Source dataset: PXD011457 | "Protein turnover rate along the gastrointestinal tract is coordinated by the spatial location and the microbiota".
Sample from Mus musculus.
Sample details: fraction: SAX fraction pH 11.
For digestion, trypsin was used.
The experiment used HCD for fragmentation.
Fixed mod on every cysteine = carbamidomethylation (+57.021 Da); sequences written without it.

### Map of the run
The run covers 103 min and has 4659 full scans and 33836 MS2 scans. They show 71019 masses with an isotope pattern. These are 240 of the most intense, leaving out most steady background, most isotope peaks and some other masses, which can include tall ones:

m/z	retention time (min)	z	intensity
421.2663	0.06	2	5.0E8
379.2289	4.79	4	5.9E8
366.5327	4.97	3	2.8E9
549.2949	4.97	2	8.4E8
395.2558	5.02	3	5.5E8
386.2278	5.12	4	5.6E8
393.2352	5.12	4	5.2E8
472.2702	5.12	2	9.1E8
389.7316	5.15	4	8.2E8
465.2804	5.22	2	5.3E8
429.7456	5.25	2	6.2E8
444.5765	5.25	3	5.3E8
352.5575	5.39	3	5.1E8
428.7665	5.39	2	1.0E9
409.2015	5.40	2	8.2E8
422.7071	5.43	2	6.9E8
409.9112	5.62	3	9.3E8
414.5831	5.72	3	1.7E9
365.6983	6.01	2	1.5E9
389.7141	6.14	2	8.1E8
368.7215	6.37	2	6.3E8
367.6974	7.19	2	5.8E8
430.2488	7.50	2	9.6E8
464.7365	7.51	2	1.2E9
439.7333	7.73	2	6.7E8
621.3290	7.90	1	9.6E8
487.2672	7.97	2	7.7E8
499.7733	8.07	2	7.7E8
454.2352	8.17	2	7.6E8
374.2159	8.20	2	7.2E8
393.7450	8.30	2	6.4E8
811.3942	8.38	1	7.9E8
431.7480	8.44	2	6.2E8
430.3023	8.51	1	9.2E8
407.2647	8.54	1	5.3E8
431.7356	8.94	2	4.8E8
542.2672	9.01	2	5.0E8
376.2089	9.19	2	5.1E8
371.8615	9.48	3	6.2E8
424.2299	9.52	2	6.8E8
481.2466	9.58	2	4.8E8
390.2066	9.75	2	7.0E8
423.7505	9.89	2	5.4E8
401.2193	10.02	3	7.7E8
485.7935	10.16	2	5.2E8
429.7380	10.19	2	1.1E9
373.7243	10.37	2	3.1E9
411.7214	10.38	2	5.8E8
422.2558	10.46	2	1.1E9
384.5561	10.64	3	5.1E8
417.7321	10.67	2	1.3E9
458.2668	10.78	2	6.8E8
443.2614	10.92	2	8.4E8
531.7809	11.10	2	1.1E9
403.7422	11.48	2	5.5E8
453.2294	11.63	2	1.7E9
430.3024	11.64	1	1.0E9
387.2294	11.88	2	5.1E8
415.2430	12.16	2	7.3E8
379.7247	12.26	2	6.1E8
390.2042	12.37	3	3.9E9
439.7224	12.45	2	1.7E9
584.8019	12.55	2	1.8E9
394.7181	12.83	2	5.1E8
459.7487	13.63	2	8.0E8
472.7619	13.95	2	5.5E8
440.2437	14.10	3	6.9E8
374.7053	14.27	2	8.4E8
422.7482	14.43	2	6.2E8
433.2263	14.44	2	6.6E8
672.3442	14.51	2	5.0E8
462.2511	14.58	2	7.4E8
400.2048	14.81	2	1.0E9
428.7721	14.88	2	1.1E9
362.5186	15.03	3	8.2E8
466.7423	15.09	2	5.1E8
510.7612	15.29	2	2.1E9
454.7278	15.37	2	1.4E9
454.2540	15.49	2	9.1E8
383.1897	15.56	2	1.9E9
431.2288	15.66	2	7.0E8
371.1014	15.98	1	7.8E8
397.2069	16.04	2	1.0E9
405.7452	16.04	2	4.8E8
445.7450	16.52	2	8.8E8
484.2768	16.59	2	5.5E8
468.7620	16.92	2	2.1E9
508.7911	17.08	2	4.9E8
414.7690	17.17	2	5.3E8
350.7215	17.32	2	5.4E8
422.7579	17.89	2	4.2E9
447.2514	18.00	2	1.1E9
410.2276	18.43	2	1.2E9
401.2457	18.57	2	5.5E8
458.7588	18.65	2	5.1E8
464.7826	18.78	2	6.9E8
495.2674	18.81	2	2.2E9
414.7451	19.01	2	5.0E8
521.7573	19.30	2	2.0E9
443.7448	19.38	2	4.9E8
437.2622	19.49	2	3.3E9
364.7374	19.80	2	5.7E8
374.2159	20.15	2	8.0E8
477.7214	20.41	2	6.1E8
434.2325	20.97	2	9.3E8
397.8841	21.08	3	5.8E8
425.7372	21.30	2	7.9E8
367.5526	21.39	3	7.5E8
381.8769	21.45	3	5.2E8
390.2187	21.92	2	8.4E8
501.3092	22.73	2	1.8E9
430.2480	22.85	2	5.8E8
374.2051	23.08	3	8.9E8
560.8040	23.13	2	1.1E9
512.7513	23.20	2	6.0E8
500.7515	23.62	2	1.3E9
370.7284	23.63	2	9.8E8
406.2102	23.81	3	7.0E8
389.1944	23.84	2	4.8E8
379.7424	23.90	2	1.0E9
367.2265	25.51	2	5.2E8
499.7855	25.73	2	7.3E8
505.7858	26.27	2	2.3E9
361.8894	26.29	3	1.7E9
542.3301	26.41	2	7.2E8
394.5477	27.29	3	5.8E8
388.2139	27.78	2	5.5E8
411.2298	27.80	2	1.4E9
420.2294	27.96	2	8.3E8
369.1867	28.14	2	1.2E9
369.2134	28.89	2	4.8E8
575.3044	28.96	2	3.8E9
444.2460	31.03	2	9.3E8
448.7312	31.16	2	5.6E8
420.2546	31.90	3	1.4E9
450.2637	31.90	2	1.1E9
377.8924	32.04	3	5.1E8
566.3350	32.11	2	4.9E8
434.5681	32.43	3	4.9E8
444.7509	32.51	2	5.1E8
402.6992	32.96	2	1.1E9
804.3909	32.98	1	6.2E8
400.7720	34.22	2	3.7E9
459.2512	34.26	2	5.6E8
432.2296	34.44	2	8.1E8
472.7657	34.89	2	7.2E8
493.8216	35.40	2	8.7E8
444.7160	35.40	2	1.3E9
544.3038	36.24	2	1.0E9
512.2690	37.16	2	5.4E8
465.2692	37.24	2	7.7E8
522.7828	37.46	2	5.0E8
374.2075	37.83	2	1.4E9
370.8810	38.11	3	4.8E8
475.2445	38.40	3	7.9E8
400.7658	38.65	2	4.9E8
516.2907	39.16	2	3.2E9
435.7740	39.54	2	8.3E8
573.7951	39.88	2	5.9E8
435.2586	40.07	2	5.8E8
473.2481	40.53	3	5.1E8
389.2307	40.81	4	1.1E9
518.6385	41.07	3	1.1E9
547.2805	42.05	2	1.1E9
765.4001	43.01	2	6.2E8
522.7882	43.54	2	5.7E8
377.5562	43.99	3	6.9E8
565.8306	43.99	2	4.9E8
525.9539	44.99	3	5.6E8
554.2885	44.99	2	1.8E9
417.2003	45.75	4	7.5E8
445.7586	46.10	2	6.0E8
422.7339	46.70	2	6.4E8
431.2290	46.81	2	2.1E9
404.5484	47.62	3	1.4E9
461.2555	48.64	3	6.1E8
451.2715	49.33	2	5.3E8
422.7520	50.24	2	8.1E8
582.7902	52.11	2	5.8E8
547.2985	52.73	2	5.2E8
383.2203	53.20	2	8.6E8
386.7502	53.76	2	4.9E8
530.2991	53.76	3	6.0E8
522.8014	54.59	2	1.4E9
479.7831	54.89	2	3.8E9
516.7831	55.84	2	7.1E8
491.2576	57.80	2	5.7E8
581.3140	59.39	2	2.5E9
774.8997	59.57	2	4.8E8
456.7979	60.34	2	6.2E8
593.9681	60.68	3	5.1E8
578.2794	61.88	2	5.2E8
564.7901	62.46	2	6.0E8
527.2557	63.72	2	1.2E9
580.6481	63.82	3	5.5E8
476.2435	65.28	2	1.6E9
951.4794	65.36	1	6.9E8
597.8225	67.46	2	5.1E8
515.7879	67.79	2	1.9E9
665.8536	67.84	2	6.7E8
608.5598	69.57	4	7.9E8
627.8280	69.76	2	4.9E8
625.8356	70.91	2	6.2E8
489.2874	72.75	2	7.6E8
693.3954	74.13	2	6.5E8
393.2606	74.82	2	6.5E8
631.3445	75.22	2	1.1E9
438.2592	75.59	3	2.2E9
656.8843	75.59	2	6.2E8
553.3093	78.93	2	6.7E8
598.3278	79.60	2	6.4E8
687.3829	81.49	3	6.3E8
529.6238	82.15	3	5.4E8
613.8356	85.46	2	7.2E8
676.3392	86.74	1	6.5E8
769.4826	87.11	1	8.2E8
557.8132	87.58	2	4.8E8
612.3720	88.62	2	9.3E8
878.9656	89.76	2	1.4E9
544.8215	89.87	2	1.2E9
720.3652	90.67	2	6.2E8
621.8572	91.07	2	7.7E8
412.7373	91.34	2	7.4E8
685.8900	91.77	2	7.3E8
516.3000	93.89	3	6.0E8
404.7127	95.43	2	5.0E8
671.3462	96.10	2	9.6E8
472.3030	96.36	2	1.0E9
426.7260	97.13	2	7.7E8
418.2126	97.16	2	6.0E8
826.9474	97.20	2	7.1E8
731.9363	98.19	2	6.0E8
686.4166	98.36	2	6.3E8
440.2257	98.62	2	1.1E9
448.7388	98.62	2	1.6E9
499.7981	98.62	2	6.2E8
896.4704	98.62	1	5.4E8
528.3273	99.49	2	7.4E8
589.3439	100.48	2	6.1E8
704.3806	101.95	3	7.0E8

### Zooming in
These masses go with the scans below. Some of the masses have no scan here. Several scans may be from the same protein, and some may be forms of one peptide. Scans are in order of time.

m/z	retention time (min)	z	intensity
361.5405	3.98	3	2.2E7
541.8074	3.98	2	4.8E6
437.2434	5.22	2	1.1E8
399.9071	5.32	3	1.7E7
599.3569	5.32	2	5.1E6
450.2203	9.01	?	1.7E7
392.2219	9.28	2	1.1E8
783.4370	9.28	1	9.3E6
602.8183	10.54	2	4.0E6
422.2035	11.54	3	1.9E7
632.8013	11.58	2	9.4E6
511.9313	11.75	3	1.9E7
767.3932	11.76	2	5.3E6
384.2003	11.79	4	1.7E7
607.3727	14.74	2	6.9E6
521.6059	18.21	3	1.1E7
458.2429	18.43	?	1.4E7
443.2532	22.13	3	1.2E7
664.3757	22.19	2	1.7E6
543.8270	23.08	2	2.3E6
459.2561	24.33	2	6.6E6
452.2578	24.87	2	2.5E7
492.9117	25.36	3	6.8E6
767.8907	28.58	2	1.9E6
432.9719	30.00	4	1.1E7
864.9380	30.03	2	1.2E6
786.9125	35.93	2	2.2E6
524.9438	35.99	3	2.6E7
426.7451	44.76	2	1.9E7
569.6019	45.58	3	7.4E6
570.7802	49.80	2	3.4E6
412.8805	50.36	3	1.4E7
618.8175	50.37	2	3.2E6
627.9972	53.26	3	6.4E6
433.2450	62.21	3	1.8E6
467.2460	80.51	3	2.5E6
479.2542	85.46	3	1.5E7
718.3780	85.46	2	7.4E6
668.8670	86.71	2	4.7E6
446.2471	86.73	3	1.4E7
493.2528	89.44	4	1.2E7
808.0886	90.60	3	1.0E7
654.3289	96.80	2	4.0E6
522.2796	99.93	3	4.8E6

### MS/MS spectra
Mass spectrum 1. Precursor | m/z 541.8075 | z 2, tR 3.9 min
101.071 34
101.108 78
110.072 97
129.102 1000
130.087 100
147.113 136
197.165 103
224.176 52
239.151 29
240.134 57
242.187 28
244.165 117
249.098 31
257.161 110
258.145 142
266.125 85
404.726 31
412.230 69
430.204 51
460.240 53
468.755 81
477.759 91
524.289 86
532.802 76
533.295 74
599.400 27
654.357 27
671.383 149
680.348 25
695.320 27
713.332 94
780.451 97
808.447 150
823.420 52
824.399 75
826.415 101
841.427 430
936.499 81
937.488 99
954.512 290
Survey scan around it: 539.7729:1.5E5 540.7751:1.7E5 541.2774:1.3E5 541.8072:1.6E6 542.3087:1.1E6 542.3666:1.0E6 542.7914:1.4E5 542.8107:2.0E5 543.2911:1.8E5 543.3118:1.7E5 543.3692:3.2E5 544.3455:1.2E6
Suggested sequence: KLSARDHQK (confidence 0.99)
Source protein: Calcium/calmodulin-dependent protein kinase type II subunit delta (Camk2d, Q6PHZ2) (or a close relative)
Ion assignments: 101.071 [Q immonium]; 101.108 [a(1)]; 110.072 [H immonium]; 129.102 [y(1)-H2O]; 130.087 [y(1)-NH3]; 147.113 [y(1)]; 224.176 [b(2)-H2O]; 242.187 [b(2)]; 257.161 [y(2)-H2O]; 258.145 [y(2)-NH3]; 266.125 [int. HQ]; 404.726 [b(7)++]; 412.230 [y(3)]; 430.204 [int. SARD]; 460.240 [b(8)-NH3++]; 468.755 [b(8)++]; 477.759 [y(8)++]; 532.802 [p-H2O++]; 533.295 [p-NH3++]; 654.357 [b(6)-NH3]; 671.383 [b(6)]; 780.451 [a(7)]; 808.447 [b(7)]; 823.420 [y(7)-H2O]; 824.399 [y(7)-NH3]; 841.427 [y(7)]; 936.499 [b(8)]; 937.488 [y(8)-NH3]; 954.512 [y(8)]

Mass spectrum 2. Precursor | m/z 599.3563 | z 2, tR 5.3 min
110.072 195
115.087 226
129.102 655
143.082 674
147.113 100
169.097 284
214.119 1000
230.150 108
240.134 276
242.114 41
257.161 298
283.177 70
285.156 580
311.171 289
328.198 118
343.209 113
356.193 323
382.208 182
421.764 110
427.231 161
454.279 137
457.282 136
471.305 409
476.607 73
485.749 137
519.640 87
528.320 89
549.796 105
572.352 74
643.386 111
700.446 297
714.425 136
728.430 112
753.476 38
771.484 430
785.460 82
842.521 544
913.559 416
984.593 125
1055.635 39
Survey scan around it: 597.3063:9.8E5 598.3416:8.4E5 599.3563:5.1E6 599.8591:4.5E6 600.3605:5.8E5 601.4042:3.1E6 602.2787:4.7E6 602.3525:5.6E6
Suggested sequence: AAAAAAATKPARK (confidence 0.99)
Source protein: Large ribosomal subunit protein uL1m (Mrpl1, Q99N96)
Ion assignments: 115.087 [a(2)]; 129.102 [y(1)-H2O]; 143.082 [b(2)]; 147.113 [y(1)]; 169.097 [int. PA]; 214.119 [b(3)]; 230.150 [int. TK]; 257.161 [a(4)]; 285.156 [b(4)]; 328.198 [a(5)]; 356.193 [b(5)]; 421.764 [y(8)++]; 427.231 [b(6)]; 454.279 [y(4)-NH3]; 457.282 [y(9)++]; 471.305 [y(4)]; 528.320 [y(11)++]; 700.446 [y(6)]; 753.476 [y(7)-H2O]; 771.484 [y(7)]; 842.521 [y(8)]; 913.559 [y(9)]; 984.593 [y(10)]; 1055.635 [y(11)]

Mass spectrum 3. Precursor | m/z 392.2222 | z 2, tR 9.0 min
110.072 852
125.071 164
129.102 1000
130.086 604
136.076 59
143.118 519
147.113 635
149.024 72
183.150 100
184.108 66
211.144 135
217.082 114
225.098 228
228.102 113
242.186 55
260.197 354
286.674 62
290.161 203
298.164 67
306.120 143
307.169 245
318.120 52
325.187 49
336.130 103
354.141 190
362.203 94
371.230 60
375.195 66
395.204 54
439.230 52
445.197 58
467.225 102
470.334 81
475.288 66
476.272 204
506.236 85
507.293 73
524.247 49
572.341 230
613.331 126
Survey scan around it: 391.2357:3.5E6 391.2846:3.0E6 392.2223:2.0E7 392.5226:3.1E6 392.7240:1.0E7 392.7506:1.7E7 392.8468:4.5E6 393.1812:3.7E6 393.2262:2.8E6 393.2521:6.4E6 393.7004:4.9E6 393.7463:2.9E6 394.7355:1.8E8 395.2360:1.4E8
Suggested sequence: GLHSELK (confidence 0.99)
Source protein: Serine hydrolase-like protein (Serhl, Q9EPB5)
Ion assignments: 110.072 [H immonium]; 129.102 [y(1)-H2O]; 130.086 [y(1)-NH3]; 143.118 [a(2)]; 147.113 [y(1)]; 217.082 [int. SE]; 225.098 [int. HS]; 242.186 [y(2)-H2O]; 260.197 [y(2)]; 290.161 [b(3)-H2O]; 298.164 [y(5)-H2O++]; 307.169 [y(5)++]; 336.130 [int. HSE-H2O]; 354.141 [int. HSE]; 371.230 [y(3)-H2O]; 395.204 [b(4)]; 467.225 [int. LHSE]; 476.272 [y(4)]; 506.236 [b(5)-H2O]; 524.247 [b(5)]; 613.331 [y(5)]

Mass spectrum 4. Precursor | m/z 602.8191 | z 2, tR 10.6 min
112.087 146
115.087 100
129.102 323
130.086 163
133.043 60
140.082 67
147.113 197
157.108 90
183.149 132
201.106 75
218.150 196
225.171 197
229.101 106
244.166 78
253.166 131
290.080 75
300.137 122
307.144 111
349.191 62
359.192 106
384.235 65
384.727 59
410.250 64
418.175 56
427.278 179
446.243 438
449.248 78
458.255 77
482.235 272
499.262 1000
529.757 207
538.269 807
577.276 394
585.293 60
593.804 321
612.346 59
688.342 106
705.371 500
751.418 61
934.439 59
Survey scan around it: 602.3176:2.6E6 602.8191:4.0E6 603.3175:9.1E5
Suggested sequence: RINDIRECK at M+1 (confidence 0.99)
Source protein: Nck-associated protein 1 (Nckap1, P28660)
Ion assignments: 112.087 [R-NH3 immonium]; 129.102 [y(1)-H2O]; 130.086 [y(1)-NH3]; 133.043 [C(cam) immonium]; 147.113 [y(1)]; 253.166 [b(2)-NH3]; 290.080 [int. EC]; 307.144 [y(2)]; 384.235 [b(3)]; 384.727 [b(6)++]; 418.175 [y(3)-H2O]; 449.248 [b(7)++]; 482.235 [b(4)-NH3]; 499.262 [b(4)]; 593.804 [p-NH3++]; 612.346 [b(5)]; 688.342 [y(5)-NH3]; 705.371 [y(5)]; 751.418 [b(6)-NH3]; 934.439 [y(7)]

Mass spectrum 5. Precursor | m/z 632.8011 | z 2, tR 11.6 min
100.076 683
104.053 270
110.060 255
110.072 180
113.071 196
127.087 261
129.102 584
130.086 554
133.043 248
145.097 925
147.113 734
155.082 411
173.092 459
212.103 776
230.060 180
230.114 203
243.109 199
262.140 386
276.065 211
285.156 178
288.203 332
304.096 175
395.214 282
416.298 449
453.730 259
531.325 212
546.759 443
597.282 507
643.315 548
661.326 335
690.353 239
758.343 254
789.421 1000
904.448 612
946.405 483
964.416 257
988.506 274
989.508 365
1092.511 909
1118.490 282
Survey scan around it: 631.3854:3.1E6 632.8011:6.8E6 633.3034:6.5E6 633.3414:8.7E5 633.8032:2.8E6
Suggested sequence: ATGMDVRNGTDK (confidence 0.99)
Source protein: Caspase-7 (Casp7, P97864)
Ion assignments: 104.053 [M immonium]; 129.102 [y(1)-H2O]; 130.086 [y(1)-NH3]; 145.097 [a(2)]; 147.113 [y(1)]; 155.082 [b(2)-H2O]; 173.092 [b(2)]; 212.103 [b(3)-H2O]; 230.114 [b(3)]; 262.140 [y(2)]; 304.096 [int. GMD]; 395.214 [y(7)++]; 546.759 [y(10)++]; 597.282 [y(11)++]; 690.353 [y(6)]; 789.421 [y(7)]; 904.448 [y(8)]; 1092.511 [y(10)]; 1118.490 [b(11)]

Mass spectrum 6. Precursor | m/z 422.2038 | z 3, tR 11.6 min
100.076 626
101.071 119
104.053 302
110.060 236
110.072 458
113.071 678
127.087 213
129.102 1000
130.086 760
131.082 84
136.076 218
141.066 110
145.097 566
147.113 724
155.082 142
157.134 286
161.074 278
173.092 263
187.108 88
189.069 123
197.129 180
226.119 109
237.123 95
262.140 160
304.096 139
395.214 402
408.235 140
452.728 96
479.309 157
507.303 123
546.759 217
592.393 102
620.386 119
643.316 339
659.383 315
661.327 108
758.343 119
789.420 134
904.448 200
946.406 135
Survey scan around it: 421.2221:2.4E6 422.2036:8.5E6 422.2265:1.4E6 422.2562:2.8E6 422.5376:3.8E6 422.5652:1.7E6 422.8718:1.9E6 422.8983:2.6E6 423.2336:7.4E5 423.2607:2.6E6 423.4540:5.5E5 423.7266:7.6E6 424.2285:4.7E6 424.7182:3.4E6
Same neutral mass as scan 5, in a different charge state and at about the same time. Recurring here: scan 5's b(2), y(1), y(2), y(7), y(7)++, y(8) and y(10)++.
Suggested sequence: ATGMDVRNGTDK (confidence 0.90)
Source protein: Caspase-7 (Casp7, P97864)
Ion assignments: 104.053 [M immonium]; 129.102 [y(1)-H2O]; 130.086 [y(1)-NH3]; 145.097 [a(2)]; 147.113 [y(1)]; 155.082 [b(2)-H2O]; 173.092 [b(2)]; 262.140 [y(2)]; 304.096 [int. GMD]; 395.214 [y(7)++]; 452.728 [y(8)++]; 546.759 [y(10)++]; 789.420 [y(7)]; 904.448 [y(8)]

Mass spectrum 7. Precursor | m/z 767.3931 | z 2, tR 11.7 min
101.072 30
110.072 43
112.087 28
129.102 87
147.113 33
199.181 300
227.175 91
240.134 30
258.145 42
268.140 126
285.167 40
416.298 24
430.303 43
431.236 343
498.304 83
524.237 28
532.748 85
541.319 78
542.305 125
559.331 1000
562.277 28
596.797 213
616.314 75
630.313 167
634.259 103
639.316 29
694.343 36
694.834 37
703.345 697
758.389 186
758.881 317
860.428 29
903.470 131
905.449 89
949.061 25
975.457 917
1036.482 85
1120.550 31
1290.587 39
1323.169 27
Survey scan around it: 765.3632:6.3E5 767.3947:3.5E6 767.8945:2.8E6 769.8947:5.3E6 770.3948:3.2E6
Suggested sequence: IIDRSGSMDQRQK (confidence 0.99)
Source protein: 1-phosphatidylinositol 4,5-bisphosphate phosphodiesterase delta-1 (Plcd1, Q8R3B1)
Ion assignments: 101.072 [Q immonium]; 112.087 [R-NH3 immonium]; 129.102 [y(1)-H2O]; 147.113 [y(1)]; 199.181 [a(2)]; 227.175 [b(2)]; 258.145 [y(2)-NH3]; 285.167 [int. QR]; 498.304 [b(4)]; 541.319 [y(4)-H2O]; 542.305 [y(4)-NH3]; 559.331 [y(4)]; 596.797 [y(10)++]; 630.313 [b(11)++]; 694.343 [b(12)++]; 758.389 [p-H2O++]; 758.881 [p-NH3++]; 860.428 [b(8)]; 975.457 [b(9)]; 1036.482 [y(9)]; 1290.587 [y(11)-NH3]

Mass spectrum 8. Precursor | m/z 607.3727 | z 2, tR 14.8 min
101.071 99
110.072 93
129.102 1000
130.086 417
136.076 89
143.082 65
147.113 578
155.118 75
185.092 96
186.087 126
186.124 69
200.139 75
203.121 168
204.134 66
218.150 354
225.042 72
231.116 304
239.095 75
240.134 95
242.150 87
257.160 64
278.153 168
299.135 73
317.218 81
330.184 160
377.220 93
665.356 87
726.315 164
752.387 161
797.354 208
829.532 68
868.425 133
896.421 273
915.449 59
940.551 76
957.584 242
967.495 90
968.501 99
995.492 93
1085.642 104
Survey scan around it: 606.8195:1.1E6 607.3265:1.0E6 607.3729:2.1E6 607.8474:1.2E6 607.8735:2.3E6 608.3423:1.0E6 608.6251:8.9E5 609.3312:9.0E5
Suggested sequence: KQQLLRAATGK (confidence 0.99)
Source protein: Structural maintenance of chromosomes protein 3 (Smc3, Q9CW03)
Ion assignments: 101.071 [Q immonium]; 129.102 [y(1)-H2O]; 130.086 [y(1)-NH3]; 147.113 [y(1)]; 186.124 [y(2)-H2O]; 204.134 [y(2)]; 240.134 [b(2)-NH3]; 257.160 [b(2)]; 829.532 [y(8)]; 940.551 [y(9)-NH3]; 957.584 [y(9)]; 1085.642 [y(10)]

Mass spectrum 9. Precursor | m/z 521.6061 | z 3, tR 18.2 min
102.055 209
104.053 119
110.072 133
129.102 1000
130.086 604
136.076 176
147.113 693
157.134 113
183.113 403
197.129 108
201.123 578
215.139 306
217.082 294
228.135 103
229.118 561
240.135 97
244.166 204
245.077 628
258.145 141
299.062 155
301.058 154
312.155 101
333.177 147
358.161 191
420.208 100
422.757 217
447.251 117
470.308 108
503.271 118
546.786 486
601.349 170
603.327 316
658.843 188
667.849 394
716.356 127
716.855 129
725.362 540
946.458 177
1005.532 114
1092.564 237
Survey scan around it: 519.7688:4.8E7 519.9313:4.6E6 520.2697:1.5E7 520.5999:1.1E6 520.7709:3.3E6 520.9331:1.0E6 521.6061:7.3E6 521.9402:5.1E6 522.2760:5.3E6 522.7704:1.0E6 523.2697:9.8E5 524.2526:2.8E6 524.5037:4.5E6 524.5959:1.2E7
Suggested sequence: LDELSAKRETSGEK (confidence 0.99)
Source protein: Structural maintenance of chromosomes protein 3 (Smc3, Q9CW03)
Ion assignments: 102.055 [E immonium]; 129.102 [y(1)-H2O]; 130.086 [y(1)-NH3]; 147.113 [y(1)]; 201.123 [a(2)]; 217.082 [int. DE-CO]; 229.118 [b(2)]; 245.077 [int. DE]; 258.145 [y(2)-H2O]; 333.177 [y(3)]; 358.161 [b(3)]; 420.208 [y(4)]; 503.271 [y(9)++]; 546.786 [y(10)++]; 603.327 [y(11)++]; 658.843 [y(12)-H2O++]; 667.849 [y(12)++]; 716.356 [y(13)-H2O++]; 716.855 [y(13)-NH3++]; 725.362 [y(13)++]; 1005.532 [y(9)]; 1092.564 [y(10)]

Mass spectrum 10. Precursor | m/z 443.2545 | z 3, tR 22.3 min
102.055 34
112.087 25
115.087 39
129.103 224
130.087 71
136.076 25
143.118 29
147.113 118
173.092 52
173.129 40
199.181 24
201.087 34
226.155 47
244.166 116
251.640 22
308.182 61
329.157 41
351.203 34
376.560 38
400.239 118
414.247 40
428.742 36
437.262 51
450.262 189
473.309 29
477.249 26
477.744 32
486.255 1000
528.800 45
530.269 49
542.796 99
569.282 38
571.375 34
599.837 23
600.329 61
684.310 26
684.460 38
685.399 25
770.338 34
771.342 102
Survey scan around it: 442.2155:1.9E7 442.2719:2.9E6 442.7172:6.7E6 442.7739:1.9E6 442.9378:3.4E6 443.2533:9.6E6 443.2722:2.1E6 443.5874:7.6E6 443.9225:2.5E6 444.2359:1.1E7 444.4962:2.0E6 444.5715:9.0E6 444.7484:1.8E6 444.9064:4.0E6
Suggested sequence: ATRNSIGRDIPK (confidence 0.99)
Source protein: Large ribosomal subunit protein uL1m (Mrpl1, Q99N96)
Ion assignments: 112.087 [R-NH3 immonium]; 129.103 [y(1)-H2O]; 130.087 [y(1)-NH3]; 147.113 [y(1)]; 173.092 [b(2)]; 226.155 [y(2)-H2O]; 244.166 [y(2)]; 329.157 [int. GRD]; 414.247 [int. SIGR]; 428.742 [b(8)++]; 477.249 [b(9)-H2O++]; 477.744 [b(9)-NH3++]; 486.255 [b(9)++]; 530.269 [b(5)]; 542.796 [b(10)++]; 685.399 [y(6)]

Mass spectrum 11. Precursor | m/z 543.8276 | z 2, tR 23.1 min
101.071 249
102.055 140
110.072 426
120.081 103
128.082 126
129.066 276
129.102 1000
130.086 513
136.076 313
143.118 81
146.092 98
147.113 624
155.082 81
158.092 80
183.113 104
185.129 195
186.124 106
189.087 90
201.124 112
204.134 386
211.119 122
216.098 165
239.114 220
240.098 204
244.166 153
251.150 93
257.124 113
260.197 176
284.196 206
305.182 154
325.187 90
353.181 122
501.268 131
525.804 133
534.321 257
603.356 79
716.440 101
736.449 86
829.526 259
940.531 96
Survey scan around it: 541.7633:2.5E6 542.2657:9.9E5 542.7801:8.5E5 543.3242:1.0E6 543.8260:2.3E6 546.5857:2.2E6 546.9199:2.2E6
Suggested sequence: QQLLRAATGK at M+1 (confidence 0.99)
Source protein: Structural maintenance of chromosomes protein 3 (Smc3, Q9CW03)
Ion assignments: 101.071 [a(1)]; 129.102 [y(1)-H2O]; 130.086 [y(1)-NH3]; 147.113 [y(1)]; 186.124 [y(2)-H2O]; 204.134 [y(2)]; 239.114 [b(2)-H2O]; 240.098 [b(2)-NH3]; 257.124 [b(2)]; 305.182 [y(3)]; 353.181 [b(3)-NH3]; 534.321 [p-H2O++]; 603.356 [y(6)]; 716.440 [y(7)]; 829.526 [y(8)]

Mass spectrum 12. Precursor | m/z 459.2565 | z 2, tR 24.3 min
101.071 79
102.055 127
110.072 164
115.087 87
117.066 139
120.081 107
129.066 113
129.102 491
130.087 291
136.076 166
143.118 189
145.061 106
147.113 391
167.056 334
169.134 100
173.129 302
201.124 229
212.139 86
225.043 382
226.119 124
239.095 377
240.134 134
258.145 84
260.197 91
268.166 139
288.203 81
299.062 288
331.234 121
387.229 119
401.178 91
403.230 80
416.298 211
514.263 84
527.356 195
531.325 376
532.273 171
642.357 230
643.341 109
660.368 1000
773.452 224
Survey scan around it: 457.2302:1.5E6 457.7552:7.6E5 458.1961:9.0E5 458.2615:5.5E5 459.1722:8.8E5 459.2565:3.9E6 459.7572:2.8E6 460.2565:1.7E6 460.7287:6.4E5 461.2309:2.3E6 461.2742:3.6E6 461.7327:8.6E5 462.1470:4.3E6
Suggested sequence: GSIEDRLK (confidence 0.99)
Source protein: Nck-associated protein 1 (Nckap1, P28660)
Ion assignments: 102.055 [E immonium]; 117.066 [a(2)]; 129.102 [y(1)-H2O]; 130.087 [y(1)-NH3]; 145.061 [b(2)]; 147.113 [y(1)]; 173.129 [int. SI-CO]; 201.124 [int. SI]; 240.134 [b(3)-H2O]; 258.145 [b(3)]; 260.197 [y(2)]; 387.229 [y(6)++]; 401.178 [int. EDR]; 416.298 [y(3)]; 514.263 [int. IEDR]; 531.325 [y(4)]; 642.357 [y(5)-H2O]; 643.341 [y(5)-NH3]; 660.368 [y(5)]; 773.452 [y(6)]

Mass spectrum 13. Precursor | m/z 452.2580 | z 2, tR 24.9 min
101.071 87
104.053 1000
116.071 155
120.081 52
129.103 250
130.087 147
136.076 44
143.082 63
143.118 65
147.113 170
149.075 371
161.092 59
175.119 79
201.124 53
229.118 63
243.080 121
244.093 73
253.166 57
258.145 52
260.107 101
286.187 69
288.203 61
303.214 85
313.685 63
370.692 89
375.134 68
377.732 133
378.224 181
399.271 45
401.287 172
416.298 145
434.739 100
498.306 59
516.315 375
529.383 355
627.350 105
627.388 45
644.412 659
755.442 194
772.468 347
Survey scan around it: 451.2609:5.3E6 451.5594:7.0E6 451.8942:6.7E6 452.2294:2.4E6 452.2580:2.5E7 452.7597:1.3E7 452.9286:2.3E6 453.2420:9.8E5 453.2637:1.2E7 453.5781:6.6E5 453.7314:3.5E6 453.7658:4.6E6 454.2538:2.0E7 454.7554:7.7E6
Suggested sequence: MQDLLRK (confidence 0.99)
Source protein: Caspase-7 (Casp7, P97864)
Ion assignments: 101.071 [Q immonium]; 104.053 [M immonium]; 129.103 [y(1)-H2O]; 130.087 [y(1)-NH3]; 147.113 [y(1)]; 201.124 [int. DL-CO]; 229.118 [int. DL]; 243.080 [b(2)-NH3]; 244.093 [int. QD]; 260.107 [b(2)]; 286.187 [y(2)-NH3]; 303.214 [y(2)]; 370.692 [b(6)-NH3++]; 375.134 [b(3)]; 377.732 [y(6)-H2O++]; 378.224 [y(6)-NH3++]; 399.271 [y(3)-NH3]; 416.298 [y(3)]; 498.306 [int. DLLR]; 529.383 [y(4)]; 627.388 [y(5)-NH3]; 644.412 [y(5)]; 755.442 [y(6)-NH3]; 772.468 [y(6)]

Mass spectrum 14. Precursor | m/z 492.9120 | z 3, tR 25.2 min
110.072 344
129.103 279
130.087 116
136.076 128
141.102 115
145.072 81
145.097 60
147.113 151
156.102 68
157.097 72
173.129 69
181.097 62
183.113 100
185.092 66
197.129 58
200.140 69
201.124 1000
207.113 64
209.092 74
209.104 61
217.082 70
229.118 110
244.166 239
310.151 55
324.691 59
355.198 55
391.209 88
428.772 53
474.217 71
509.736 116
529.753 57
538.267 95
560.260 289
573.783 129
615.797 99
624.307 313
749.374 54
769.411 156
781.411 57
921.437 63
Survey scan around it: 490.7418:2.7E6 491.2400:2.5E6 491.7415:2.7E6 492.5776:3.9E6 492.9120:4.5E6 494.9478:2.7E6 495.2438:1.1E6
Suggested sequence: DLTAHFRGDRCK at M+1 (confidence 0.85)
Source protein: Caspase-7 (Casp7, P97864)
Ion assignments: 110.072 [H immonium]; 129.103 [y(1)-H2O]; 130.087 [y(1)-NH3]; 147.113 [y(1)]; 201.124 [a(2)]; 209.104 [int. AH]; 229.118 [b(2)]; 310.151 [int. TAH]; 529.753 [y(8)-NH3++]; 538.267 [b(5)]; 560.260 [y(4)-H2O]; 573.783 [y(9)++]; 615.797 [y(10)-NH3++]; 624.307 [y(10)++]; 921.437 [y(7)-NH3]

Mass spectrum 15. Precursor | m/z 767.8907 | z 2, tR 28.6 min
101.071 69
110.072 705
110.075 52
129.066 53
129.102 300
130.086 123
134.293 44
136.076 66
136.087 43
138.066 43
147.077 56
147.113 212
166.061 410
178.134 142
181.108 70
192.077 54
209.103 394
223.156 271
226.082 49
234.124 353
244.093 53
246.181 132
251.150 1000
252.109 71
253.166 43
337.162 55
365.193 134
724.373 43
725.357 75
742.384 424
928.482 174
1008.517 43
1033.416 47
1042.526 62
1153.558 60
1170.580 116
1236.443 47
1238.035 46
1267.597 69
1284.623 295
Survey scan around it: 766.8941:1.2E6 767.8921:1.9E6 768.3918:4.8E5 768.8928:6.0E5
Suggested sequence: LHNQNSVPRDGLGQ (confidence 0.90)
Source protein: Golgin subfamily A member 3 (Golga3, P55937)
Ion assignments: 101.071 [Q immonium]; 110.072 [H immonium]; 129.066 [y(1)-H2O]; 147.077 [y(1)]; 223.156 [a(2)]; 251.150 [b(2)]; 252.109 [int. HN]; 365.193 [b(3)]; 724.373 [y(7)-H2O]; 725.357 [y(7)-NH3]; 742.384 [y(7)]; 928.482 [y(9)]; 1042.526 [y(10)]; 1153.558 [y(11)-NH3]; 1170.580 [y(11)]; 1267.597 [y(12)-NH3]; 1284.623 [y(12)]

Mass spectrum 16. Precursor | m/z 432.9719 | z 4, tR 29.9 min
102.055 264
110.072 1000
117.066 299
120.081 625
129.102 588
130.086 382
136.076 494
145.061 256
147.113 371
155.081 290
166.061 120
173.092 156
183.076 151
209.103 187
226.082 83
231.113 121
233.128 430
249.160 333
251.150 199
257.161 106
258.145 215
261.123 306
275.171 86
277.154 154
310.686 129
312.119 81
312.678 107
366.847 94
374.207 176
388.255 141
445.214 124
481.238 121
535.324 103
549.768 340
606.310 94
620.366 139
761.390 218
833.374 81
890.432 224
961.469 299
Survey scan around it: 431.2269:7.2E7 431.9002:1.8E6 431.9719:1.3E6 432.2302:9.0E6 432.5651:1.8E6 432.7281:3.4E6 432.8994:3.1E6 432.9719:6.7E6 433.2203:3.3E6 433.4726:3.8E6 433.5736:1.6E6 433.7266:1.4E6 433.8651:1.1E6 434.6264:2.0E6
Suggested sequence: GSPYIIHAEGNERGTK (confidence 0.90)
Source protein: Malonate--CoA ligase ACSF3, mitochondrial (Acsf3, Q3URE1)
Ion assignments: 102.055 [E immonium]; 110.072 [H immonium]; 117.066 [a(2)]; 129.102 [y(1)-H2O]; 130.086 [y(1)-NH3]; 136.076 [Y immonium]; 145.061 [b(2)]; 147.113 [y(1)]; 209.103 [int. HA]; 233.128 [int. PY-CO]; 249.160 [int. YI-CO]; 251.150 [int. IH]; 261.123 [int. PY]; 277.154 [int. YI]; 366.847 [y(10)+++]; 374.207 [int. PYI]; 481.238 [y(9)++]; 549.768 [y(10)++]; 606.310 [y(11)++]; 761.390 [y(7)]; 890.432 [y(8)]; 961.469 [y(9)]

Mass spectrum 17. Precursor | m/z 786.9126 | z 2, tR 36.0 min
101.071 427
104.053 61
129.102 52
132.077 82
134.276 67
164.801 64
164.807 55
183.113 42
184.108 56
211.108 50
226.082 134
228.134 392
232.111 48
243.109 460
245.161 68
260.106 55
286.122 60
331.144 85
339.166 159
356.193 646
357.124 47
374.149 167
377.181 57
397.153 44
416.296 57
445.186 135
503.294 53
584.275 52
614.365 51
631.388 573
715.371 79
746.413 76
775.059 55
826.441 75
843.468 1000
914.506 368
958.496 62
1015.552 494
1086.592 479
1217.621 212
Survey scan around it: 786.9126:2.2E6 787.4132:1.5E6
Suggested sequence: INQMATAPDSQRLK (confidence 0.99)
Source protein: Structural maintenance of chromosomes protein 3 (Smc3, Q9CW03)
Ion assignments: 101.071 [Q immonium]; 104.053 [M immonium]; 129.102 [y(1)-H2O]; 211.108 [b(2)-NH3]; 228.134 [b(2)]; 232.111 [int. QM-CO]; 243.109 [int. NQ]; 260.106 [int. QM]; 331.144 [int. QMA]; 339.166 [b(3)-NH3]; 356.193 [b(3)]; 374.149 [int. NQM]; 416.296 [y(3)]; 445.186 [int. NQMA]; 584.275 [int. PDSQR]; 614.365 [y(5)-NH3]; 631.388 [y(5)]; 746.413 [y(6)]; 826.441 [y(7)-NH3]; 843.468 [y(7)]; 914.506 [y(8)]; 1015.552 [y(9)]; 1086.592 [y(10)]; 1217.621 [y(11)]

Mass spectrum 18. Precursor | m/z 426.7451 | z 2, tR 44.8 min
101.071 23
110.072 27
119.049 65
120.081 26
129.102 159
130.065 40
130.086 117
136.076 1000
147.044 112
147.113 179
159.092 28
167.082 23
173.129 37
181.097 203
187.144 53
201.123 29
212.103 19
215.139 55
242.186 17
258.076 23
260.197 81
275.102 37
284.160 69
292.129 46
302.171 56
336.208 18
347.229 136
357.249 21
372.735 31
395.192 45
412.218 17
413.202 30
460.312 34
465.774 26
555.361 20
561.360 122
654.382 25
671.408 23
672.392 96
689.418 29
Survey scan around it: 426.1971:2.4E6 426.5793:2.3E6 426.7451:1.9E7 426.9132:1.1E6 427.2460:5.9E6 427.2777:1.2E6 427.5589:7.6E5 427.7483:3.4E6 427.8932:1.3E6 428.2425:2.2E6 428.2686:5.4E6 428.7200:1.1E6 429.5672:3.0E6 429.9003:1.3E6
Suggested sequence: YQTLSLK (confidence 0.99)
Source protein: Structural maintenance of chromosomes protein 3 (Smc3, Q9CW03)
Ion assignments: 101.071 [Q immonium]; 129.102 [y(1)-H2O]; 130.086 [y(1)-NH3]; 136.076 [Y immonium]; 147.113 [y(1)]; 173.129 [int. LS-CO]; 187.144 [int. TL-CO]; 201.123 [int. LS]; 215.139 [int. TL]; 242.186 [y(2)-H2O]; 260.197 [y(2)]; 275.102 [b(2)-NH3]; 284.160 [int. TLS-H2O]; 292.129 [b(2)]; 302.171 [int. TLS]; 336.208 [y(6)-H2O++]; 347.229 [y(3)]; 460.312 [y(4)]; 561.360 [y(5)]; 671.408 [y(6)-H2O]; 672.392 [y(6)-NH3]; 689.418 [y(6)]

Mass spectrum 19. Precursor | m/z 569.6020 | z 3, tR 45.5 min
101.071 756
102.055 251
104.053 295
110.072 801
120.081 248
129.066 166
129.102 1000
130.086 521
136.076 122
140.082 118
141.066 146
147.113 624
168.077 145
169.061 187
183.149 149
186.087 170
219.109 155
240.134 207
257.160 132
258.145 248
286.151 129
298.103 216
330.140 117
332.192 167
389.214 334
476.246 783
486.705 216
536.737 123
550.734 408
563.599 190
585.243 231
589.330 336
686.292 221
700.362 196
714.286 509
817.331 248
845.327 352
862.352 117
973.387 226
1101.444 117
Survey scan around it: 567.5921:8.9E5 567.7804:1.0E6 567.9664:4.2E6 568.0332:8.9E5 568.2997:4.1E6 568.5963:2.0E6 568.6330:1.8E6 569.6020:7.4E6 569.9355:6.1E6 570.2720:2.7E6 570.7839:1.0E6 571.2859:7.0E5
Suggested sequence: QGEMREMQQLSGGQK (confidence 0.99)
Source protein: Structural maintenance of chromosomes protein 3 (Smc3, Q9CW03)
Ion assignments: 101.071 [a(1)]; 102.055 [E immonium]; 104.053 [M immonium]; 129.102 [y(1)-H2O]; 130.086 [y(1)-NH3]; 147.113 [y(1)]; 168.077 [b(2)-H2O]; 169.061 [b(2)-NH3]; 186.087 [b(2)]; 257.160 [y(2)-H2O]; 258.145 [y(2)-NH3]; 286.151 [int. RE]; 298.103 [b(3)-NH3]; 330.140 [int. SGGQ]; 332.192 [y(3)]; 389.214 [y(4)]; 476.246 [y(5)]; 486.705 [b(8)-H2O++]; 550.734 [b(9)-H2O++]; 563.599 [p-H2O+++]; 585.243 [b(5)-NH3]; 589.330 [y(6)]; 700.362 [y(7)-NH3]; 714.286 [b(6)-NH3]; 845.327 [b(7)-NH3]; 862.352 [b(7)]; 973.387 [b(8)-NH3]; 1101.444 [b(9)-NH3]

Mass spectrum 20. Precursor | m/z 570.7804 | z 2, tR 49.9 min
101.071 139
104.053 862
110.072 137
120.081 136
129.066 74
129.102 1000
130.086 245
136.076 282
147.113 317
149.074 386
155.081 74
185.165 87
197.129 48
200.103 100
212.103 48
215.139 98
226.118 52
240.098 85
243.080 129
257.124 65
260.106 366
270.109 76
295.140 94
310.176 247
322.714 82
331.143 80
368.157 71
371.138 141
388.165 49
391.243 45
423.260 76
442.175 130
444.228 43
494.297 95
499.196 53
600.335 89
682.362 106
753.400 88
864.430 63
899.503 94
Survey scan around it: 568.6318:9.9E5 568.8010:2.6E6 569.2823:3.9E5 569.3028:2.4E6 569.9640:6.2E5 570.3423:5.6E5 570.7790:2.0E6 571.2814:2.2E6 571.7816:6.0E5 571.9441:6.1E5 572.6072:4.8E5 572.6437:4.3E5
Suggested sequence: MQQAGMALYK (confidence 0.98)
Source protein: N-alpha-acetyltransferase 25, NatB auxiliary subunit (Naa25, Q8BWZ3)
Ion assignments: 101.071 [Q immonium]; 104.053 [M immonium]; 129.066 [int. AG]; 129.102 [y(1)-H2O]; 130.086 [y(1)-NH3]; 136.076 [Y immonium]; 147.113 [y(1)]; 200.103 [int. QA]; 243.080 [b(2)-NH3]; 257.124 [int. QQ]; 260.106 [b(2)]; 310.176 [y(2)]; 331.143 [int. AGMA]; 371.138 [b(3)-NH3]; 388.165 [b(3)]; 423.260 [y(3)]; 442.175 [b(4)-NH3]; 494.297 [y(4)]; 499.196 [b(5)-NH3]; 682.362 [y(6)]; 753.400 [y(7)]; 864.430 [y(8)-NH3]

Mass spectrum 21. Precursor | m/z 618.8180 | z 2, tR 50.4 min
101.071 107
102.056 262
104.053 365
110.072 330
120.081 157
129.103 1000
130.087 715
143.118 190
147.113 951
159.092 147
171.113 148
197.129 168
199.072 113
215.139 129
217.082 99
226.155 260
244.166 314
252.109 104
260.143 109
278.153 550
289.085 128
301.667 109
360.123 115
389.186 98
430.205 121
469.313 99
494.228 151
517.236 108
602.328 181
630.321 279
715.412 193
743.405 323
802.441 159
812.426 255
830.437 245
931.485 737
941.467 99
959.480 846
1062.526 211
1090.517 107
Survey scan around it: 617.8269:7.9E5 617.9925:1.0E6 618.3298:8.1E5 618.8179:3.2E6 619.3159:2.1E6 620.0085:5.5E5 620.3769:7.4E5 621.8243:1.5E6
Suggested sequence: ASRDSILSEMK (confidence 0.99)
Source protein: Structural maintenance of chromosomes protein 3 (Smc3, Q9CW03)
Ion assignments: 102.056 [E immonium]; 104.053 [M immonium]; 129.103 [y(1)-H2O]; 130.087 [y(1)-NH3]; 147.113 [y(1)]; 199.072 [int. SE-H2O]; 217.082 [int. SE]; 260.143 [y(2)-H2O]; 278.153 [y(2)]; 389.186 [y(3)-H2O]; 430.205 [b(4)]; 494.228 [y(4)]; 517.236 [b(5)]; 602.328 [a(6)]; 630.321 [b(6)]; 715.412 [a(7)]; 743.405 [b(7)]; 802.441 [a(8)]; 812.426 [b(8)-H2O]; 830.437 [b(8)]; 931.485 [a(9)]; 941.467 [b(9)-H2O]; 959.480 [b(9)]; 1062.526 [a(10)]; 1090.517 [b(10)]

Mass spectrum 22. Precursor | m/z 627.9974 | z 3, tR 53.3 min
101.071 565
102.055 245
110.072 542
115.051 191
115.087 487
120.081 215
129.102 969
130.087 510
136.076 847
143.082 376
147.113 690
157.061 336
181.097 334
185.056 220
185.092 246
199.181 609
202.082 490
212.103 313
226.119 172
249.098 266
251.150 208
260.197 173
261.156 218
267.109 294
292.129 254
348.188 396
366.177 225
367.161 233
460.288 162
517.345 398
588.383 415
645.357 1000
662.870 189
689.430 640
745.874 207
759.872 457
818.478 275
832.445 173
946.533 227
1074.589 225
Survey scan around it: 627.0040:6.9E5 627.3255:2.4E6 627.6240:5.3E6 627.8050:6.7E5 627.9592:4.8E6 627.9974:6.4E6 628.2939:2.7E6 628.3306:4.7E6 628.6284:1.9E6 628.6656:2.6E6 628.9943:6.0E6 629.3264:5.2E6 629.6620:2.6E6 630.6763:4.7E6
Suggested sequence: SNQVEHLQQETATLRK (confidence 0.99)
Source protein: Golgin subfamily A member 3 (Golga3, P55937)
Ion assignments: 101.071 [Q immonium]; 102.055 [E immonium]; 110.072 [H immonium]; 129.102 [y(1)-H2O]; 130.087 [y(1)-NH3]; 147.113 [y(1)]; 185.056 [b(2)-NH3]; 202.082 [b(2)]; 366.177 [int. VEH]; 517.345 [y(4)]; 588.383 [y(5)]; 662.870 [y(11)++]; 689.430 [y(6)]; 818.478 [y(7)]; 832.445 [y(14)-NH3++]; 946.533 [y(8)]; 1074.589 [y(9)]

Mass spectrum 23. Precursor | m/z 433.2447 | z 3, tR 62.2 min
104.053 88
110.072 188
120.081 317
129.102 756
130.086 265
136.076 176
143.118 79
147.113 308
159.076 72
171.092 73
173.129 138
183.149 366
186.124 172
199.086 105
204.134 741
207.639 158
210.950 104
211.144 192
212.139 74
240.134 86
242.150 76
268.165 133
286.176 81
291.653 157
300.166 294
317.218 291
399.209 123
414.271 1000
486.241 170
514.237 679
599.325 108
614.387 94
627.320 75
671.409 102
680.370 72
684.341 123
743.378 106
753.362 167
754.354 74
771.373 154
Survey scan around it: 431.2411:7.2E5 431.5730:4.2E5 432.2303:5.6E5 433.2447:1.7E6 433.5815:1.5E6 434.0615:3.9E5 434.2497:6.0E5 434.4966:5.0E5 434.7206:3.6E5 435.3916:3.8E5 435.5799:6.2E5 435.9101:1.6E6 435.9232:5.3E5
Suggested sequence: DARGNLGSLPLGK (confidence 0.99)
Source protein: Triple functional domain protein (Trio, Q0KL02)
Ion assignments: 129.102 [y(1)-H2O]; 130.086 [y(1)-NH3]; 147.113 [y(1)]; 159.076 [a(2)]; 183.149 [int. LP-CO]; 186.124 [y(2)-H2O]; 204.134 [y(2)]; 207.639 [y(4)++]; 211.144 [int. LP]; 268.165 [int. PLG]; 317.218 [y(3)]; 399.209 [int. ARGN]; 414.271 [y(4)]; 486.241 [a(5)]; 514.237 [b(5)]; 599.325 [a(6)]; 614.387 [y(6)]; 627.320 [b(6)]; 671.409 [y(7)]; 684.341 [b(7)]; 743.378 [a(8)]; 753.362 [b(8)-H2O]; 754.354 [b(8)-NH3]; 771.373 [b(8)]

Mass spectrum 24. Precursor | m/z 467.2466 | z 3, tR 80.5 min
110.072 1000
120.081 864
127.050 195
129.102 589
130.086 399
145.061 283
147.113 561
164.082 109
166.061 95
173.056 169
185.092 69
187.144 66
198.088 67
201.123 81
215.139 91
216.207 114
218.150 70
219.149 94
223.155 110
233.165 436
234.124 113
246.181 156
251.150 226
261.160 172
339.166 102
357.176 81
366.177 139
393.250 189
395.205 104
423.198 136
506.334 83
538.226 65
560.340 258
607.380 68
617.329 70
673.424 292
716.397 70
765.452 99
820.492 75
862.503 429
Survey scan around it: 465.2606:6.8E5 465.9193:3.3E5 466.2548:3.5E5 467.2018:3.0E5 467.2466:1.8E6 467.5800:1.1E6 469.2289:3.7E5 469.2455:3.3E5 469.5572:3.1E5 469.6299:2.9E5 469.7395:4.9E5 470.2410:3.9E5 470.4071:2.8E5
Suggested sequence: N[Deamidated]GDLHPSATLFVK (confidence 0.95)
Source protein: 1-phosphatidylinositol 4,5-bisphosphate phosphodiesterase delta-1 (Plcd1, Q8R3B1)
Ion assignments: 110.072 [H immonium]; 120.081 [F immonium]; 129.102 [y(1)-H2O]; 130.086 [y(1)-NH3]; 145.061 [a(2)]; 147.113 [y(1)]; 173.056 [b(2)]; 185.092 [int. PS]; 187.144 [int. TL-CO]; 215.139 [int. TL]; 223.155 [int. LH-CO]; 233.165 [int. LF-CO]; 246.181 [y(2)]; 251.150 [int. LH]; 261.160 [int. LF]; 357.176 [int. PSAT]; 366.177 [int. DLH]; 393.250 [y(3)]; 423.198 [int. GDLH]; 506.334 [y(4)]; 538.226 [b(5)]; 607.380 [y(5)]; 617.329 [int. PSATLF]; 765.452 [y(7)]; 862.503 [y(8)]

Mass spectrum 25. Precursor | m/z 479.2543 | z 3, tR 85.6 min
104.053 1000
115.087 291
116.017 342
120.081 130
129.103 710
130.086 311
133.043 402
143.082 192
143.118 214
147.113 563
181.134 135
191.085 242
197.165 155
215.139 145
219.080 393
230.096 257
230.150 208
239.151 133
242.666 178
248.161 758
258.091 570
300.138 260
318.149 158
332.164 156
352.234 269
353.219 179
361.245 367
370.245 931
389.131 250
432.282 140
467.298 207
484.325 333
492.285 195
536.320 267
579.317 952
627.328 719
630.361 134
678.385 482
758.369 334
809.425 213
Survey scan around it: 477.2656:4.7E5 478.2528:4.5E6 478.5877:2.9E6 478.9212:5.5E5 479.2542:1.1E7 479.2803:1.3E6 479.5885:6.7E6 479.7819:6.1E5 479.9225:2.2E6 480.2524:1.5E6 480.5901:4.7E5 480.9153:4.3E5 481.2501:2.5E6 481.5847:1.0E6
Suggested sequence: KQIPCMVSMLTK (confidence 0.99)
Source protein: Caspase-7 (Casp7, P97864)
Ion assignments: 104.053 [M immonium]; 120.081 [b(2)-H2O++]; 129.103 [y(1)-H2O]; 130.086 [y(1)-NH3]; 133.043 [C(cam) immonium]; 147.113 [y(1)]; 191.085 [int. SM-CO]; 215.139 [int. LT]; 219.080 [int. SM]; 230.096 [int. PC-CO]; 230.150 [y(2)-H2O]; 239.151 [b(2)-H2O]; 248.161 [y(2)]; 258.091 [int. PC]; 300.138 [int. MVS-H2O]; 318.149 [int. MVS]; 332.164 [int. SML]; 352.234 [b(3)-H2O]; 353.219 [b(3)-NH3]; 361.245 [y(3)]; 370.245 [b(3)]; 389.131 [int. PCM]; 467.298 [b(4)]; 492.285 [y(4)]; 579.317 [y(5)]; 627.328 [b(5)]; 678.385 [y(6)]; 758.369 [b(6)]; 809.425 [y(7)]

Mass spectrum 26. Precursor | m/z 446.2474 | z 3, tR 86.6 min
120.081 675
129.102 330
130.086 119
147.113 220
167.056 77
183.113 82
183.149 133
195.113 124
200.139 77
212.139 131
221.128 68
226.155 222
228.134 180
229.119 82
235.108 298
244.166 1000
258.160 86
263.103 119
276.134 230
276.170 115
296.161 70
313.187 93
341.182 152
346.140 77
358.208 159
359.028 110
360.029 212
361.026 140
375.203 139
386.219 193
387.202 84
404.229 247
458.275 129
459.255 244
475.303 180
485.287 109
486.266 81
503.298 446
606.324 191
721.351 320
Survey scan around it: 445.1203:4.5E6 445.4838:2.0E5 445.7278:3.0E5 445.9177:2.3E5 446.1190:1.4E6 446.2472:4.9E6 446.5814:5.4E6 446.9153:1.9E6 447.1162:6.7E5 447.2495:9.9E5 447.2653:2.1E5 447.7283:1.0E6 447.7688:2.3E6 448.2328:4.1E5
Suggested sequence: KFQVLDFTNPK (confidence 0.99)
Source protein: Large ribosomal subunit protein uL1m (Mrpl1, Q99N96)
Ion assignments: 120.081 [F immonium]; 129.102 [y(1)-H2O]; 130.086 [y(1)-NH3]; 147.113 [y(1)]; 200.139 [int. QV-CO]; 221.128 [y(4)-H2O++]; 226.155 [y(2)-H2O]; 228.134 [int. QV]; 229.119 [int. LD]; 235.108 [int. DF-CO]; 244.166 [y(2)]; 258.160 [b(2)-H2O]; 263.103 [int. DF]; 276.134 [int. FQ]; 276.170 [b(2)]; 341.182 [y(3)-NH3]; 358.208 [y(3)]; 375.203 [int. FQV]; 386.219 [b(3)-H2O]; 387.202 [b(3)-NH3]; 404.229 [b(3)]; 459.255 [y(4)]; 475.303 [a(4)]; 485.287 [b(4)-H2O]; 486.266 [b(4)-NH3]; 503.298 [b(4)]; 606.324 [y(5)]; 721.351 [y(6)]

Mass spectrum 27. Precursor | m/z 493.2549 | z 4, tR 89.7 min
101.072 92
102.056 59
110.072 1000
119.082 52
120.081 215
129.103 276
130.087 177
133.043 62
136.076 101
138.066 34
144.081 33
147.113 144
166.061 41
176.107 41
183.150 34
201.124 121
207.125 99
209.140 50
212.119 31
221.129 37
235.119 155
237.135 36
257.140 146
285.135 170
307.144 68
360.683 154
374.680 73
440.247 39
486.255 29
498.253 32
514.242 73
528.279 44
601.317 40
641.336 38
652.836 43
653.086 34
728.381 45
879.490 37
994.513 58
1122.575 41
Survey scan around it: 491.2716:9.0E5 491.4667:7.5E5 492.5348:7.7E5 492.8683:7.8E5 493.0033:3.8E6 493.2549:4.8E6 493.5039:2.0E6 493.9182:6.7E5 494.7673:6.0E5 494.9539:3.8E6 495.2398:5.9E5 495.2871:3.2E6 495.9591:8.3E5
Suggested sequence: HFTQPHVQDFVRAVCK at M+1 (confidence 0.99)
Source protein: Malonate--CoA ligase ACSF3, mitochondrial (Acsf3, Q3URE1)
Ion assignments: 101.072 [Q immonium]; 110.072 [H immonium]; 120.081 [F immonium]; 129.103 [y(1)-H2O]; 130.087 [y(1)-NH3]; 133.043 [C(cam) immonium]; 147.113 [y(1)]; 207.125 [int. PH-CO]; 209.140 [int. HV-CO]; 235.119 [int. PH]; 237.135 [int. HV]; 257.140 [a(2)]; 285.135 [b(2)]; 307.144 [y(2)]; 374.680 [b(6)++]; 440.247 [y(7)++]; 498.253 [b(12)+++]; 514.242 [b(4)]; 728.381 [y(12)++]; 879.490 [y(7)]; 994.513 [y(8)]; 1122.575 [y(9)]

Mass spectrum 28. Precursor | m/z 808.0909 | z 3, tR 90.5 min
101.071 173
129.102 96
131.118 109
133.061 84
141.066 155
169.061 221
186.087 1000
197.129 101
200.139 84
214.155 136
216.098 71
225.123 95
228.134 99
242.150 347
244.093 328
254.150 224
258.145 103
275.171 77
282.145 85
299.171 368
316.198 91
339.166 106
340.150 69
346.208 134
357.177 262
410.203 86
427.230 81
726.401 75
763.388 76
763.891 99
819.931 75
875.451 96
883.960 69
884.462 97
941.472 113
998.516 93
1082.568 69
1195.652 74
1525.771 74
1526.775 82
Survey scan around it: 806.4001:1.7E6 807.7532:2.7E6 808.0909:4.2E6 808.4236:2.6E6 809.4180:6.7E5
Suggested sequence: no reliable match

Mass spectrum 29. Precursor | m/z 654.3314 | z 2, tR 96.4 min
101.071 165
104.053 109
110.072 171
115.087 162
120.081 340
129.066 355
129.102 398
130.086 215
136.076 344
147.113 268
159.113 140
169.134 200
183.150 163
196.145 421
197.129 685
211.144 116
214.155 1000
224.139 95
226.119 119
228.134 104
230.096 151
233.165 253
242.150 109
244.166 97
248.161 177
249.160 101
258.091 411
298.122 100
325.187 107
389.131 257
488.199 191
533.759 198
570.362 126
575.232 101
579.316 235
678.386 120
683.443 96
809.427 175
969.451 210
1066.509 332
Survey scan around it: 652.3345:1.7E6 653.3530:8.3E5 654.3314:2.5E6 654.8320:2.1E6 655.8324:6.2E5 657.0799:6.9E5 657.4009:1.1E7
Compared with scan 25, this peptide measures about 128.09 Da lighter. Recurring here: that scan's y(1), y(2), y(5), y(6) and y(7). Shifted by that mass: scan 25's b(3) to 242.150 (b(2) here).
Suggested sequence: QIPCMVSMLTK (confidence 0.99)
Source protein: Caspase-7 (Casp7, P97864)
Ion assignments: 101.071 [a(1)]; 104.053 [M immonium]; 129.102 [y(1)-H2O]; 130.086 [y(1)-NH3]; 147.113 [y(1)]; 214.155 [a(2)]; 224.139 [b(2)-H2O]; 242.150 [b(2)]; 248.161 [y(2)]; 389.131 [int. PCM]; 488.199 [int. PCMV]; 533.759 [y(9)++]; 575.232 [int. PCMVS]; 579.316 [y(5)]; 678.386 [y(6)]; 809.427 [y(7)]; 969.451 [y(8)]; 1066.509 [y(9)]

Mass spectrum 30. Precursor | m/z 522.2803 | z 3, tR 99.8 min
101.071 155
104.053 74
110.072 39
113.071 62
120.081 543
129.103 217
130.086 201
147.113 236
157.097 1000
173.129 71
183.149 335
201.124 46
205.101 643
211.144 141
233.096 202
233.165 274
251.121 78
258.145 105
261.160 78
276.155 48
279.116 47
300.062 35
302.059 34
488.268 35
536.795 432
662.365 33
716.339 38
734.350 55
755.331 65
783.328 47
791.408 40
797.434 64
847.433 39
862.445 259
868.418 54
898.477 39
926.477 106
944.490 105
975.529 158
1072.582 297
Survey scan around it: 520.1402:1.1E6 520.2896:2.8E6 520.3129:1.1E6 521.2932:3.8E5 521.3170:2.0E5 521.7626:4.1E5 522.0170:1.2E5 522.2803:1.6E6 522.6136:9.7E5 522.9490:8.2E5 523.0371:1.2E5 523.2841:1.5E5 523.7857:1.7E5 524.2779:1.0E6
Suggested sequence: TMFLPLAERMVEK (confidence 0.99)
Source protein: N-alpha-acetyltransferase 25, NatB auxiliary subunit (Naa25, Q8BWZ3)
Ion assignments: 104.053 [M immonium]; 120.081 [F immonium]; 129.103 [y(1)-H2O]; 130.086 [y(1)-NH3]; 147.113 [y(1)]; 183.149 [int. LP-CO]; 205.101 [a(2)]; 211.144 [int. LP]; 233.096 [b(2)]; 233.165 [int. FL-CO]; 251.121 [int. MF-CO]; 258.145 [y(2)-H2O]; 261.160 [int. FL]; 276.155 [y(2)]; 279.116 [int. MF]; 488.268 [y(8)++]; 536.795 [y(9)++]; 662.365 [y(5)]; 791.408 [y(6)]; 862.445 [y(7)]; 975.529 [y(8)]; 1072.582 [y(9)]

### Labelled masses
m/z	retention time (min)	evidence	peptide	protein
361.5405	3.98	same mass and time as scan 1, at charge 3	KLSARDHQK	Camk2d (or a close relative)
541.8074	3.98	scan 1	KLSARDHQK	Camk2d (or a close relative)
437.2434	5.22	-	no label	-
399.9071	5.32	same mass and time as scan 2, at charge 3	AAAAAAATKPARK	Mrpl1
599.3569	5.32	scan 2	AAAAAAATKPARK	Mrpl1
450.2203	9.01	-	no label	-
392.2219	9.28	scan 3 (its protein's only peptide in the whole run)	GLHSELK	Serhl (rests on one peptide)
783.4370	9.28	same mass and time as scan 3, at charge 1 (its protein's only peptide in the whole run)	GLHSELK	Serhl (rests on one peptide)
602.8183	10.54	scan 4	RINDIRECK at M+1	Nckap1
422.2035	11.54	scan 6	ATGMDVRNGTDK	Casp7
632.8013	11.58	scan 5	ATGMDVRNGTDK	Casp7
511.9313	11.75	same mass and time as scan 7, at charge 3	IIDRSGSMDQRQK	Plcd1
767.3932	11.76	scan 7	IIDRSGSMDQRQK	Plcd1
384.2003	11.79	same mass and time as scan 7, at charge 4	IIDRSGSMDQRQK	Plcd1
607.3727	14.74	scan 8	KQQLLRAATGK	Smc3
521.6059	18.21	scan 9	LDELSAKRETSGEK	Smc3
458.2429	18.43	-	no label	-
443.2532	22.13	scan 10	ATRNSIGRDIPK	Mrpl1
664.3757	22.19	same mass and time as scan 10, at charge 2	ATRNSIGRDIPK	Mrpl1
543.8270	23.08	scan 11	QQLLRAATGK at M+1	Smc3
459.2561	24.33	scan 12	GSIEDRLK	Nckap1
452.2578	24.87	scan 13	MQDLLRK	Casp7
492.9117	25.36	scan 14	DLTAHFRGDRCK at M+1	Casp7
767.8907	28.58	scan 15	LHNQNSVPRDGLGQ	Golga3
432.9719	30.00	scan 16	GSPYIIHAEGNERGTK	Acsf3
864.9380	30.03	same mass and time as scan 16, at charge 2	GSPYIIHAEGNERGTK	Acsf3
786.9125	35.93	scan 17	INQMATAPDSQRLK	Smc3
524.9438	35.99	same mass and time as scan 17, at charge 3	INQMATAPDSQRLK	Smc3
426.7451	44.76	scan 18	YQTLSLK	Smc3
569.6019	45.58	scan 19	QGEMREMQQLSGGQK	Smc3
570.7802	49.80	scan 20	MQQAGMALYK	Naa25
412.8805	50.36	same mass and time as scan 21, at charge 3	ASRDSILSEMK	Smc3
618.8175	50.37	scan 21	ASRDSILSEMK	Smc3
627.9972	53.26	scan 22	SNQVEHLQQETATLRK	Golga3
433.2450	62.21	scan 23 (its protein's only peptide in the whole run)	DARGNLGSLPLGK	Trio (rests on one peptide)
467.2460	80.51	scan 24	N[Deamidated]GDLHPSATLFVK	Plcd1
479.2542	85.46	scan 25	KQIPCMVSMLTK	Casp7
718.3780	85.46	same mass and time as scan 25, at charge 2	KQIPCMVSMLTK	Casp7
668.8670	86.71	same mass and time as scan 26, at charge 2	KFQVLDFTNPK	Mrpl1
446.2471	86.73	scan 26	KFQVLDFTNPK	Mrpl1
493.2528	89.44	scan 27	HFTQPHVQDFVRAVCK at M+1	Acsf3
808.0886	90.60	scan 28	no label	-
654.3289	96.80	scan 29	QIPCMVSMLTK	Casp7
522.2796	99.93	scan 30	TMFLPLAERMVEK	Naa25

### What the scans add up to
- Scans 2, 10 and 26: 3 peptides of Large ribosomal subunit protein uL1m (Mrpl1, Q99N96). These scans cover residues 44-56, 113-123 and 226-237 of its 336 residues.
- Scans 4 and 12: 2 peptides of Nck-associated protein 1 (Nckap1, P28660). These scans cover residues 320-328 and 1049-1056 of its 1128 residues.
- Scans 5, 6, 13, 14, 25 and 29: 5 peptides of Caspase-7 (Casp7, P97864). These scans cover residues 81-92, 119-125, 161-172 and 286-297 of its 303 residues.
- Scans 7 and 24: 2 peptides of 1-phosphatidylinositol 4,5-bisphosphate phosphodiesterase delta-1 (Plcd1, Q8R3B1). These scans cover residues 128-140 and 739-751 of its 756 residues.
- Scans 8, 9, 11, 17, 18, 19 and 21: 7 peptides of Structural maintenance of chromosomes protein 3 (Smc3, Q9CW03). These scans cover residues 144-157, 239-252, 493-503, 730-740, 957-963 and 1106-1120 of its 1217 residues.
- Scans 15 and 22: 2 peptides of Golgin subfamily A member 3 (Golga3, P55937). These scans cover residues 817-832 and 1474-1487 of its 1487 residues.
- Scans 16 and 27: 2 peptides of Malonate--CoA ligase ACSF3, mitochondrial (Acsf3, Q3URE1). These scans cover residues 307-322 and 396-411 of its 583 residues.
- Scans 20 and 30: 2 peptides of N-alpha-acetyltransferase 25, NatB auxiliary subunit (Naa25, Q8BWZ3). These scans cover residues 132-141 and 171-183 of its 972 residues.